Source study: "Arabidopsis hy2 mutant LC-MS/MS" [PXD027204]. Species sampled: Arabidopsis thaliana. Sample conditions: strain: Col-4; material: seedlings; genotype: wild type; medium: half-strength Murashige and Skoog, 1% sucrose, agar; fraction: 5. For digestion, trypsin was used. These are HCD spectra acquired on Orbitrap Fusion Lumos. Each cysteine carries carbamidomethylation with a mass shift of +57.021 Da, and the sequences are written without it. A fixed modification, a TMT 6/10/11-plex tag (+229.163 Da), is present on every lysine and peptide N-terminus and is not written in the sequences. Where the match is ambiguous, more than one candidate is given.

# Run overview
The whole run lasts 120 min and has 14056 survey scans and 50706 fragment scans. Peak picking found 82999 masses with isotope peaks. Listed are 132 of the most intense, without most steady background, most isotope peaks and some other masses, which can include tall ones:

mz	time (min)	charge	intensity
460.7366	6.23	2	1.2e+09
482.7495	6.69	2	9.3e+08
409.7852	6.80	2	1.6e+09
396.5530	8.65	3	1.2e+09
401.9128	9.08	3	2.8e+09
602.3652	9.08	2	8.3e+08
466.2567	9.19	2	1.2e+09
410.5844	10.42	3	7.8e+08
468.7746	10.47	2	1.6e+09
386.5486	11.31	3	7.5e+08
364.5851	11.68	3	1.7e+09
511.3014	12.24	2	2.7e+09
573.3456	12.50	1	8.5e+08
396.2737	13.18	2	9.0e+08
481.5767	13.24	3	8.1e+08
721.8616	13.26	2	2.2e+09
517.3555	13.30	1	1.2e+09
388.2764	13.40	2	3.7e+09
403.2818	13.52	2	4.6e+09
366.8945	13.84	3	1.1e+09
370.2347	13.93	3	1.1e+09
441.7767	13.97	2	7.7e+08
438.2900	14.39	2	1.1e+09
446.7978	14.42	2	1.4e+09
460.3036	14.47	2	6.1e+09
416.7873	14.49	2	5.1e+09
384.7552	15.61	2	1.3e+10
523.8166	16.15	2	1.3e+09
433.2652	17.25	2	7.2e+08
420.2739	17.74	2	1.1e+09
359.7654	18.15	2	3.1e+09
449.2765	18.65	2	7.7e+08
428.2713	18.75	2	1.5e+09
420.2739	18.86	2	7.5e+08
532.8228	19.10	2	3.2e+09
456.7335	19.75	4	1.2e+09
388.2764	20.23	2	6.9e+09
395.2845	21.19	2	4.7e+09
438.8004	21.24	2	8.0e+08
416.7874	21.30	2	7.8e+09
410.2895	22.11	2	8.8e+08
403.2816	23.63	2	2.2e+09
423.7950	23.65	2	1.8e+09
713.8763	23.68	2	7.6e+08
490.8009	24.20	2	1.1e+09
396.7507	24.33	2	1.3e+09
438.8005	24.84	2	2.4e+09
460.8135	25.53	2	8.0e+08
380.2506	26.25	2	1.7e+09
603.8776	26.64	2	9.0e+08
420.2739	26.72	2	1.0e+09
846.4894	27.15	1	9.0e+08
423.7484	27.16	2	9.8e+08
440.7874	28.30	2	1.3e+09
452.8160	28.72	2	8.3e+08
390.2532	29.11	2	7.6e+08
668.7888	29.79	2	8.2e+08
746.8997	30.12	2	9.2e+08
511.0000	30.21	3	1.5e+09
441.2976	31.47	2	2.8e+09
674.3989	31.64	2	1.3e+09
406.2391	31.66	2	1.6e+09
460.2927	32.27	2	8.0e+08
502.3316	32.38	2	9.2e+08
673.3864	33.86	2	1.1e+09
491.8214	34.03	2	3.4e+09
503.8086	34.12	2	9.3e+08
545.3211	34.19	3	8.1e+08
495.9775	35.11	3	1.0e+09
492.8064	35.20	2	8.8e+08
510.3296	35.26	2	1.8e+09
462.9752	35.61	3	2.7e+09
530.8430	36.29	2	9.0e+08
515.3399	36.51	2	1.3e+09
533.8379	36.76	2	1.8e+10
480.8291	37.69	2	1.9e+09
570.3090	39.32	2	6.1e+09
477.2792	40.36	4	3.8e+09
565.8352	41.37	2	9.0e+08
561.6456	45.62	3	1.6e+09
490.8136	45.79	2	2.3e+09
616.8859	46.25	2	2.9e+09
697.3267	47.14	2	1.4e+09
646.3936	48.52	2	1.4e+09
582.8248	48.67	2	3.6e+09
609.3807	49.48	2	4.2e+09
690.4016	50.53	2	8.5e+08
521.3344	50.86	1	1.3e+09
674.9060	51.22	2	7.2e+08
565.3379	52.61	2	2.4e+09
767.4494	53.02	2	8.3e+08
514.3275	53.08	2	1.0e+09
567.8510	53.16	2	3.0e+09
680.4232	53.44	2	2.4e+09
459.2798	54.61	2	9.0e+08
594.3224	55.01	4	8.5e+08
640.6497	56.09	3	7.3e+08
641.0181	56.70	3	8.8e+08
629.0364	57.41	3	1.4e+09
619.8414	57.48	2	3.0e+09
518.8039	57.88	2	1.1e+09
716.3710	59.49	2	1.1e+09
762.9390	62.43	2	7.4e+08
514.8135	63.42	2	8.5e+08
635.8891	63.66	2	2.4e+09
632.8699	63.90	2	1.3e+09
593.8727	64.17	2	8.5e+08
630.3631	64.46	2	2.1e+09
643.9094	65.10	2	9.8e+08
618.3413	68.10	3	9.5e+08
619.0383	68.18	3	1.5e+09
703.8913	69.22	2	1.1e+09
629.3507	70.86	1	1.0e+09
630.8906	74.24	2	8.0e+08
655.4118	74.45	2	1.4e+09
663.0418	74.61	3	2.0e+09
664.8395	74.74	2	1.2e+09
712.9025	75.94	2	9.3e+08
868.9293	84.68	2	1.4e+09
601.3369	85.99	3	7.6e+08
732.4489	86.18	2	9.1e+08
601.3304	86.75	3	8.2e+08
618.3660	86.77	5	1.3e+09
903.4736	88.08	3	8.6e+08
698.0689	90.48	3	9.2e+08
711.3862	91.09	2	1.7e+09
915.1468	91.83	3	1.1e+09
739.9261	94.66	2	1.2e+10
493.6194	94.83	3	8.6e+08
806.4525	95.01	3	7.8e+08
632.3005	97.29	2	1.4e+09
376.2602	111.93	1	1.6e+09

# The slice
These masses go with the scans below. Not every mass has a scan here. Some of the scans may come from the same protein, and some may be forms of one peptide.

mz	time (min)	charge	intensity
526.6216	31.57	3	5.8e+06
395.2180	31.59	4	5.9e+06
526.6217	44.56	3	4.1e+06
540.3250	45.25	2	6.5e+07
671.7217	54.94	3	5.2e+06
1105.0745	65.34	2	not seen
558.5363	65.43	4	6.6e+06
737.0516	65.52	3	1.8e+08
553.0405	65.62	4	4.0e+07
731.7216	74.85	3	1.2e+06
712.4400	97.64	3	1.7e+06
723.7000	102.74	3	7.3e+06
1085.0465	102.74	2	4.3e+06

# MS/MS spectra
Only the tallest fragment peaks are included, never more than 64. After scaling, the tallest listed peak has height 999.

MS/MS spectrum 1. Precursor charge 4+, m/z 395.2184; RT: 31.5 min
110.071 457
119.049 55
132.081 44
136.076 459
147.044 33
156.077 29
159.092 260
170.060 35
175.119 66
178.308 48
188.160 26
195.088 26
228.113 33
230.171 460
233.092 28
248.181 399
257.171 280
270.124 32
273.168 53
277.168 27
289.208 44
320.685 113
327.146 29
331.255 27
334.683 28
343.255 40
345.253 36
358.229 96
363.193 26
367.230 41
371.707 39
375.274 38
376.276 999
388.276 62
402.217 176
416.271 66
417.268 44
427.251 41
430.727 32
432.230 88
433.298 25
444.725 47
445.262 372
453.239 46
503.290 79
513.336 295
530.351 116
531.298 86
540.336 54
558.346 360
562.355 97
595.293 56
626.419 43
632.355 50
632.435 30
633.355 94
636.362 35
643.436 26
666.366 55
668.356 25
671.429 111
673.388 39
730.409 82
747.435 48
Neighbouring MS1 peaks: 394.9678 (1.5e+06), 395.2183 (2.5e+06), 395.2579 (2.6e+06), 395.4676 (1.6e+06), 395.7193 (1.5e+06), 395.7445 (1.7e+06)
Fragment matches:
y1+	376.28
y2+	562.36
y4+	747.44
b3+	595.29
b6++	444.73
y2-NH3++	273.17
y3-NH3+	673.39
y4-NH3+	730.41
imm(H)	110.07
imm(Y)	136.08
imm(W)	159.09
intact tag	230.17
Top candidate: YDSVHGQWK
P(correct): 99%

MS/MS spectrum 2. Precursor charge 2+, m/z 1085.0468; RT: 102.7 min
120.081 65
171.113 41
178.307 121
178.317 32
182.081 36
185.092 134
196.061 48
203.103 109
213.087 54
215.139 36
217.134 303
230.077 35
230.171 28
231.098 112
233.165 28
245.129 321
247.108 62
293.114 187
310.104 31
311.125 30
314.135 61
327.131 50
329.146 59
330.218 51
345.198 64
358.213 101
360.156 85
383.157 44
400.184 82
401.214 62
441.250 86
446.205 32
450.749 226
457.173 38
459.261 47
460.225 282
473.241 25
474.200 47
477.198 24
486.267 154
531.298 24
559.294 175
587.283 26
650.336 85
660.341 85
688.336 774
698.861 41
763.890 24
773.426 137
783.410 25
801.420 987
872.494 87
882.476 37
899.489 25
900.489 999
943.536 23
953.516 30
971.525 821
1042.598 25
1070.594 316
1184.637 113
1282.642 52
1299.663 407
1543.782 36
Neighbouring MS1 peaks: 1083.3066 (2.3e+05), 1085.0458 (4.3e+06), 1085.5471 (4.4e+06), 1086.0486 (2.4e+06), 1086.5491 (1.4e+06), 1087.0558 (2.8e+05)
Fragment matches:
y1+	182.08
y2+	311.13
b1+	345.20
b2+	460.23
b3+	559.29
b4+	688.34
b5+	801.42
b6+	900.49
b7+	971.53
b8+	1070.59
b9+	1184.64
b10+	1299.66
b12+	1543.78
y2-H2O+	293.11
b5-H2O+	783.41
b6-H2O+	882.48
b7-H2O+	953.52
b10-NH3+	1282.64
a3+	531.30
a4+	660.34
a5+	773.43
a6+	872.49
a7+	943.54
a8+	1042.60
VA internal	171.11
DP-CO internal	185.09
TT internal	203.10
DP internal	213.09
IT internal	215.14
PF-CO internal	217.13
ND internal	230.08
TE internal	231.10
PF internal	245.13
NDP internal	327.13
VND internal	329.15
PFI internal	358.21
DPF internal	360.16
AVND internal	400.18
PFIT internal	459.26
DPFI internal	473.24
NDPF internal	474.20
imm(F)	120.08
intact tag	230.17
Top candidate: DDVELVAVNDPFITTEY
P(correct): 99%

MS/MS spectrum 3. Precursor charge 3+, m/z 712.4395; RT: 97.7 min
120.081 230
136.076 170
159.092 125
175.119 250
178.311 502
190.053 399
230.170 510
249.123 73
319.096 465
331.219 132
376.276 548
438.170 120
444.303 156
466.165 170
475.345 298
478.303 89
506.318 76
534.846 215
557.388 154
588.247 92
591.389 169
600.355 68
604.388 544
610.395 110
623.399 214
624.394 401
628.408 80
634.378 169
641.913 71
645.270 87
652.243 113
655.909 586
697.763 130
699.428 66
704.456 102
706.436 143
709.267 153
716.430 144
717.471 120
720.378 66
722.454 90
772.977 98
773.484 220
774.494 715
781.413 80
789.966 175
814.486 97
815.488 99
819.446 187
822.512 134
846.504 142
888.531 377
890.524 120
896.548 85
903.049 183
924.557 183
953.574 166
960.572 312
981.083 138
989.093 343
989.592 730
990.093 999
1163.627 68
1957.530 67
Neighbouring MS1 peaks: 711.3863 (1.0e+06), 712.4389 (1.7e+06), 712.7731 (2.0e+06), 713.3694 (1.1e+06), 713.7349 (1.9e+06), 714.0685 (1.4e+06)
Fragment matches:
y1+	175.12
y8+	888.53
y9++	623.40
y11++	716.43
y12++	789.97
y13++	846.50
y14++	903.05
b1+	331.22
b2+	444.30
b3+	557.39
b4+	704.46
b6+	890.52
b7++	624.39
b9++	722.45
b10++	772.98
b11++	822.51
b13++	924.56
p-H2O+++	706.44
imm(F)	120.08
intact tag	230.17
Top candidate: TLLFGEKPVTVFGIR
P(correct): 99%

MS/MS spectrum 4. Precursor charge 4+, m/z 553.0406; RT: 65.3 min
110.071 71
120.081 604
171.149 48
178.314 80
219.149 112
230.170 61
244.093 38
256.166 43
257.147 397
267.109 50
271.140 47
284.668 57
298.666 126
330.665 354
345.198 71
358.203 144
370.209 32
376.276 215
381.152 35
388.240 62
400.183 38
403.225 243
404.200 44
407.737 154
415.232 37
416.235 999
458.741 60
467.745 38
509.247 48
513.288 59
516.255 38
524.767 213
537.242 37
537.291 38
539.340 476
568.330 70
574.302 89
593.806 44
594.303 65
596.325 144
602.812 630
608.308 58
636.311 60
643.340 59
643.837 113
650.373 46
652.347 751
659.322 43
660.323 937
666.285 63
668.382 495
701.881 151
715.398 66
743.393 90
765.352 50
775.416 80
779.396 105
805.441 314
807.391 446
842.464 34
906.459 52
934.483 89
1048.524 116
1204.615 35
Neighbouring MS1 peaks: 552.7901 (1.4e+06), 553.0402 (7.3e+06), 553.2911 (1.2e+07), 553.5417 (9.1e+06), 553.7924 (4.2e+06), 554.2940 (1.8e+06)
Fragment matches:
y1+	376.28
y2+	539.34
y3+	668.38
y4+	805.44
y4++	403.23
y5+	934.48
y5++	467.75
y6+	1048.52
y6++	524.77
y7++	574.30
y8+	1204.62
y8++	602.81
y9++	652.35
y10++	701.88
y11++	775.42
b1+	345.20
b2+	416.24
b3+	513.29
b4+	660.32
b5+	807.39
b6+	906.46
y3-H2O+	650.37
y5-H2O++	458.74
y6-NH3++	516.26
y8-H2O++	593.81
y8-NH3++	594.30
y9-H2O++	643.34
y9-NH3++	643.84
b4-CH4SO+	596.33
b5-CH4SO+	743.39
b6-CH4SO+	842.46
a2+	388.24
a5+	779.40
NE internal	244.09
VVG internal	256.17
EH internal	267.11
GVN internal	271.14
VGVN internal	370.21
NEH internal	381.15
GVNE internal	400.18
imm(H)	110.07
imm(F)	120.08
intact tag	230.17
Top candidate: DAPM(+15.99)FVVGVNEHEYK
P(correct): 99%

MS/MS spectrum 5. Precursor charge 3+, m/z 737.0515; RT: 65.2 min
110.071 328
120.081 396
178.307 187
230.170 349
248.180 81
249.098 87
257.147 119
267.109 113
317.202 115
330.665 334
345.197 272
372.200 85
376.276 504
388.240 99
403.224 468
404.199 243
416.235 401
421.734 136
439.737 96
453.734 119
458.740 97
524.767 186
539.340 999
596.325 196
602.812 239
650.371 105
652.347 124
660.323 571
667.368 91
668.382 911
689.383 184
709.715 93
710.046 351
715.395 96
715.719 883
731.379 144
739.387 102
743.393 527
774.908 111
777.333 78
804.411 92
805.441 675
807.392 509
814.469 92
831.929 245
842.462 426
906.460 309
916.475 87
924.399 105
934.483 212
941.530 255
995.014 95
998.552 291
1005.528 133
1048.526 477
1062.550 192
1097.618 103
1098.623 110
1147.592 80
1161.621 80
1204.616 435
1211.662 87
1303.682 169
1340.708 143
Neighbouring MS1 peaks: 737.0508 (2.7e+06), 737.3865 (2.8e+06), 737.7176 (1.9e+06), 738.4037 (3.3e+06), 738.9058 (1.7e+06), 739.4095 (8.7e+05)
Same neutral mass as scan 4, in a different charge state and at about the same time. Recurring here: that scan's y4+, y4++, y5+, y6+, y6++, y8+, y8++ and y9++.
Fragment matches:
y1+	376.28
y2+	539.34
y3+	668.38
y4+	805.44
y4++	403.22
y5+	934.48
y6+	1048.53
y6++	524.77
y7+	1147.59
y8+	1204.62
y8++	602.81
y9+	1303.68
y9++	652.35
b1+	345.20
b2+	416.24
b4+	660.32
b5+	807.39
b6+	906.46
b7+	1005.53
b8+	1062.55
b9+	1161.62
y3-H2O+	650.37
y5-H2O+	916.48
y5-H2O++	458.74
b4-CH4SO+	596.33
b5-CH4SO+	743.39
b6-CH4SO+	842.46
b7-CH4SO+	941.53
b8-CH4SO+	998.55
b9-CH4SO+	1097.62
b10-CH4SO+	1211.66
b11-CH4SO+	1340.71
a1+	317.20
a2+	388.24
p-CH4SO+++	715.72
p-NH3+++	731.38
EH-H2O internal	249.10
EH internal	267.11
imm(H)	110.07
imm(F)	120.08
intact tag	230.17
b9-CH4SO+ M+1	1098.62
Top candidate: DAPM(+15.99)FVVGVNEHEYK
P(correct): 99%

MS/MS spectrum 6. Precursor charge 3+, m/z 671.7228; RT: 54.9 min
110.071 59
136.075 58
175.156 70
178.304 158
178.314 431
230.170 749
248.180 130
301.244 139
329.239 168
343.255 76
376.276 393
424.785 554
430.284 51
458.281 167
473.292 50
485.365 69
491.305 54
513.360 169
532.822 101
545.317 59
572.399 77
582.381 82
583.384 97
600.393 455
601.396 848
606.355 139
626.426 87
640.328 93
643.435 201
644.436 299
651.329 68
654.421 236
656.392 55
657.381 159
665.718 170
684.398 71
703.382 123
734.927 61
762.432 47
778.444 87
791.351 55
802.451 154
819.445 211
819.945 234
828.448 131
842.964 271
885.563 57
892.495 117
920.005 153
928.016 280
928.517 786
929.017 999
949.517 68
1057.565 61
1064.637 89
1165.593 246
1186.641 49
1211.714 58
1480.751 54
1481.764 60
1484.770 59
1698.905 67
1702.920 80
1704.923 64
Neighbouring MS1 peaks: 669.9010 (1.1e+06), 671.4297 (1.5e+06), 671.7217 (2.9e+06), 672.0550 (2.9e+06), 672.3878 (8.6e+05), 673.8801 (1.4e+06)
Fragment matches:
y1+	376.28
y2+	491.31
y3++	424.79
y5+	1064.64
y5++	532.82
y6+	1211.71
y6++	606.36
y8++	684.40
y9++	734.93
y10++	778.44
y11++	842.96
b1+	329.24
b2+	458.28
b3+	545.32
b5+	703.38
b6+	802.45
b7+	949.52
b9+	1165.59
b11++	819.45
y2-H2O+	473.29
a1+	301.24
a2+	430.28
p-H2O+++	665.72
intact tag	230.17
b11++ M+1	819.95
Top candidate: VESTGVFTDKDK
P(correct): 99%

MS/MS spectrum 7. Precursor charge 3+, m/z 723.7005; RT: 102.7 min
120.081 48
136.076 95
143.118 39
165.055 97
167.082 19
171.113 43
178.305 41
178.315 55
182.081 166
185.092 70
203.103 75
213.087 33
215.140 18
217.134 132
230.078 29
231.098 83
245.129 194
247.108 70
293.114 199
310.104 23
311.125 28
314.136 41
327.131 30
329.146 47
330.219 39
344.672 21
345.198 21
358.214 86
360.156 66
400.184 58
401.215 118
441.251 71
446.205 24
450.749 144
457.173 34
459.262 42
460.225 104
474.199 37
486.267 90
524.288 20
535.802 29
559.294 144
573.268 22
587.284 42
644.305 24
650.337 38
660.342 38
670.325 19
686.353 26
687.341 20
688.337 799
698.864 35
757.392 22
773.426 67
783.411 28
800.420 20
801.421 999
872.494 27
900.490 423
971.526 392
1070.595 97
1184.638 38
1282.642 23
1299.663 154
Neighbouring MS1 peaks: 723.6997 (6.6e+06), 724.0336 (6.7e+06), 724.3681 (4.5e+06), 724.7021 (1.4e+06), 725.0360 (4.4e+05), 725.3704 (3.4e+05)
Same neutral mass as scan 2, at another charge and at about the same time. The peaks in common include that scan's b5+, b6+, b7+, b8+, b9+, b10+, y1+ and y2+.
Fragment matches:
y1+	182.08
y2+	311.13
b1+	345.20
b2+	460.23
b3+	559.29
b4+	688.34
b5+	801.42
b6+	900.49
b7+	971.53
b8+	1070.60
b9+	1184.64
b10+	1299.66
y2-H2O+	293.11
b4-H2O+	670.33
b5-H2O+	783.41
b10-NH3+	1282.64
a4+	660.34
a5+	773.43
a6+	872.49
VA-CO internal	143.12
VA internal	171.11
DP-CO internal	185.09
TT internal	203.10
DP internal	213.09
IT internal	215.14
PF-CO internal	217.13
ND internal	230.08
TE internal	231.10
PF internal	245.13
NDP internal	327.13
VND internal	329.15
PFI internal	358.21
DPF internal	360.16
AVND internal	400.18
PFIT internal	459.26
NDPF internal	474.20
imm(F)	120.08
imm(Y)	136.08
Top candidate: DDVELVAVNDPFITTEY
P(correct): 99%

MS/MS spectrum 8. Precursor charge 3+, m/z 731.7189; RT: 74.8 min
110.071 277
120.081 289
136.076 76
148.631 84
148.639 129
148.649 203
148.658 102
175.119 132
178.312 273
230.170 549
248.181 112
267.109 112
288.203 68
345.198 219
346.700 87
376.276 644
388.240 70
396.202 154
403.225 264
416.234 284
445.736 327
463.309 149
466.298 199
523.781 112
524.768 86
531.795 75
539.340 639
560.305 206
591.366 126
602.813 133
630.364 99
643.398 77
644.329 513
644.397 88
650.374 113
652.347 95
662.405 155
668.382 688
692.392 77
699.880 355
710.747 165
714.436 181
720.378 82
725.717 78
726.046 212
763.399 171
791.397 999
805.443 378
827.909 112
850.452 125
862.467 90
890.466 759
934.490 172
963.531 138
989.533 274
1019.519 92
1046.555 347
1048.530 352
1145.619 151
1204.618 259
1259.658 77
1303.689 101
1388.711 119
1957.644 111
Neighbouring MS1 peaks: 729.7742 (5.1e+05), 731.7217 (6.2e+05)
Against scan 5, this peptide measures about 16.00 Da lighter. Shared peaks include scan 5's y4++, y5+, y6+, y6++, y8+, y8++, y9+ and y9++. Moved by the same mass: that scan's b4+ to 644.33, b5+ to 791.40, b6+ to 890.47, b7+ to 989.53, b8+ to 1046.56.
Fragment matches:
y1+	376.28
y2+	539.34
y3+	668.38
y4+	805.44
y4++	403.23
y5+	934.49
y6+	1048.53
y6++	524.77
y8+	1204.62
y8++	602.81
y9+	1303.69
y9++	652.35
b1+	345.20
b2+	416.23
b4+	644.33
b5+	791.40
b6+	890.47
b7+	989.53
b8+	1046.56
b9+	1145.62
b10+	1259.66
b11+	1388.71
b13++	827.91
y3-H2O+	650.37
a2+	388.24
a5+	763.40
a6+	862.47
p-H2O+++	725.72
p-NH3+++	726.05
EH internal	267.11
imm(H)	110.07
imm(F)	120.08
imm(Y)	136.08
intact tag	230.17
Top candidate: DAPMFVVGVNEHEYK
P(correct): 99%

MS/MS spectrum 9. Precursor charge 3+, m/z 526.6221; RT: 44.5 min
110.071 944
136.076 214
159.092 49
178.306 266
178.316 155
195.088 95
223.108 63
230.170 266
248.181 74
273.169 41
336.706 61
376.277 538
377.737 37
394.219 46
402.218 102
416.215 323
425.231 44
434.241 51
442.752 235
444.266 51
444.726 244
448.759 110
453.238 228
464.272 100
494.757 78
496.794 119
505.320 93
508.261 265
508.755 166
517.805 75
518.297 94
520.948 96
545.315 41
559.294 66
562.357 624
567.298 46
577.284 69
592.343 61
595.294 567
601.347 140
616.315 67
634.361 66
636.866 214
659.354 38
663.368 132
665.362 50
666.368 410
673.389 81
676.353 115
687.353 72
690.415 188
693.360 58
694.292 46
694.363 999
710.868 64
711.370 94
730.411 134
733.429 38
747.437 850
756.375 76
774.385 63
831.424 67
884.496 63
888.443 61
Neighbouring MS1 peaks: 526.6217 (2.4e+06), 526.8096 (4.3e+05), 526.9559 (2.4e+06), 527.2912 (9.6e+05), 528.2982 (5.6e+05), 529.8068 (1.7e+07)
The same neutral mass as scan 1, in a different charge state, but 13 min later. Recurring here: that scan's b3+, b6++, y1+, y2+ and y4+.
Fragment matches:
y1+	376.28
y2+	562.36
y3+	690.42
y4+	747.44
y5+	884.50
y5++	442.75
b2+	508.26
b3+	595.29
b4+	694.36
b5+	831.42
b5++	416.22
b6+	888.44
b6++	444.73
b7++	508.76
y2-NH3++	273.17
y3-NH3+	673.39
y4-NH3+	730.41
y5-NH3++	434.24
b3-H2O+	577.28
b4-H2O+	676.35
a3+	567.30
a4+	666.37
p-NH3+++	520.95
HG internal	195.09
imm(H)	110.07
imm(Y)	136.08
imm(W)	159.09
intact tag	230.17
Top candidate: YDSVHGQWK
P(correct): 99%

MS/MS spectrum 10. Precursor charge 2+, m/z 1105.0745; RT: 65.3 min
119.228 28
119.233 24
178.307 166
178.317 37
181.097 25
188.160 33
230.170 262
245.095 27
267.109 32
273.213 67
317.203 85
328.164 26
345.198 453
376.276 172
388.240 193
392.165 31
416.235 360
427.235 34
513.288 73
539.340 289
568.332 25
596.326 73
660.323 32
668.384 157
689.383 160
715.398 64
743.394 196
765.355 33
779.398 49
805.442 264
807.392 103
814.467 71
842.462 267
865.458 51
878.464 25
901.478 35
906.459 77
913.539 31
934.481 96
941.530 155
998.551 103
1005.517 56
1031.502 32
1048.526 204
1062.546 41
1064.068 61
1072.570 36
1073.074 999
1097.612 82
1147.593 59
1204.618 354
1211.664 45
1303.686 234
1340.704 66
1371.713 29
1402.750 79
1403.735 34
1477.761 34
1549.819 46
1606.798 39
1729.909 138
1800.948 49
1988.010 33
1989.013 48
Same neutral mass as scan 4, at another charge and at about the same time. Recurring here: scan 4's b6+, y1+, y2+, y3+, y4+, y5+, y6+ and y8+.
Fragment matches:
y1+	376.28
y2+	539.34
y3+	668.38
y4+	805.44
y5+	934.48
y6+	1048.53
y7+	1147.59
y8+	1204.62
y9+	1303.69
y10+	1402.75
y11+	1549.82
b1+	345.20
b2+	416.24
b3+	513.29
b4+	660.32
b5+	807.39
b6+	906.46
b8+	1062.55
y6-NH3+	1031.50
y13-CH4SO+	1729.91
y14-CH4SO+	1800.95
b4-CH4SO+	596.33
b5-CH4SO+	743.39
b6-CH4SO+	842.46
b7-CH4SO+	941.53
b8-CH4SO+	998.55
b10-CH4SO+	1211.66
b11-CH4SO+	1340.70
b12-CH4SO+	1477.76
b13-CH4SO+	1606.80
a1+	317.20
a2+	388.24
a5+	779.40
a6+	878.46
p-CH4SO++	1073.07
PM(+15.99) internal	245.10
EH internal	267.11
PM(+15.99)F internal	392.17
intact tag	230.17
Top candidate: DAPM(+15.99)FVVGVNEHEYK
P(correct): 99%

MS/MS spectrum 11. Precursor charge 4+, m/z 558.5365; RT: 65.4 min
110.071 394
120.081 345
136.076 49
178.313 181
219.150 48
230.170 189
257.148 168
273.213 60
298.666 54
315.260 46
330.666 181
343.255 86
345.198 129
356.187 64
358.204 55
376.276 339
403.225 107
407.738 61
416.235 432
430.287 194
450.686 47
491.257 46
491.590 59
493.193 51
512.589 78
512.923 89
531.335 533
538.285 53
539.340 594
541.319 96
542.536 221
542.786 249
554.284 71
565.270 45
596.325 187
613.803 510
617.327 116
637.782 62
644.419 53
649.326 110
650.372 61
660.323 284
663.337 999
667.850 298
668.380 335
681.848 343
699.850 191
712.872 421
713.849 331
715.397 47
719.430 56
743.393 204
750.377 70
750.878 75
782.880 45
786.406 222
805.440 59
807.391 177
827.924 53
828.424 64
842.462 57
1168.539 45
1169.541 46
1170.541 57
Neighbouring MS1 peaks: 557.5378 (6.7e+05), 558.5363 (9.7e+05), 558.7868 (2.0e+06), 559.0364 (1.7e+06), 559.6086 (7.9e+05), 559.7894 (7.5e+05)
Compared with scan 10, this peptide measures about 21.98 Da heavier. The peaks in common include scan 10's b1+, b2+, b4+, b5+, y1+, y2+, y3+ and y4+.
Fragment matches:
y1+	376.28
y2+	539.34
y3+	668.38
y4+	805.44
y4++	403.23
y8++	613.80
y9++	663.34
y10++	712.87
y11++	786.41
b1+	345.20
b2+	416.24
b4+	660.32
b5+	807.39
y3-H2O+	650.37
b4-CH4SO+	596.33
b5-CH4SO+	743.39
b6-CH4SO+	842.46
p-CH4SO++++	542.54
p-NH3++++	554.28
imm(H)	110.07
imm(F)	120.08
imm(Y)	136.08
intact tag	230.17
p-CH4SO++++ M+1	542.79
Top candidate: DAPM(+15.99)FVVGVNEHEYK, carrying a sodium ion in place of a proton (+21.982 Da) at an undetermined site
P(correct): 90%

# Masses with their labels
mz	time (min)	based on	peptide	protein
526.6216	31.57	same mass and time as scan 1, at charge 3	YDSVHGQWK	GAPC2 (or a close relative)
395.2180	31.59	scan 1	YDSVHGQWK	GAPC2 (or a close relative)
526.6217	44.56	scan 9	YDSVHGQWK	GAPC2 (or a close relative)
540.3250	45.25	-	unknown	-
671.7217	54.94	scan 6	VESTGVFTDKDK	GAPC2 (or a close relative)
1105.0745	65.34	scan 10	DAPM(+15.99)FVVGVNEHEYK	GAPC2 (or a close relative)
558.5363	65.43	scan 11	DAPM(+15.99)FVVGVNEHEYK with a sodium ion in place of a proton (+21.982 Da); the site is not settled	GAPC2 (or a close relative)
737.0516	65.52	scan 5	DAPM(+15.99)FVVGVNEHEYK	GAPC2 (or a close relative)
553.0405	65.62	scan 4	DAPM(+15.99)FVVGVNEHEYK	GAPC2 (or a close relative)
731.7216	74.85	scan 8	DAPMFVVGVNEHEYK	GAPC2 (or a close relative)
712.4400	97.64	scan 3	TLLFGEKPVTVFGIR	GAPC2 (or a close relative)
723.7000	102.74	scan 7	DDVELVAVNDPFITTEY	GAPC2 (or a close relative)
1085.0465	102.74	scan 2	DDVELVAVNDPFITTEY	GAPC2 (or a close relative)

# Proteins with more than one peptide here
- Scans 1, 2, 3, 4, 5, 6, 7, 8, 9, 10 and 11: 5 peptides of Glyceraldehyde-3-phosphate dehydrogenase GAPC2, cytosolic (GAPC2, Q9FX54). These scans cover residues 28-44, 51-59, 70-84, 100-111 and 131-145 of its 338 residues. Each could also come from a close relative.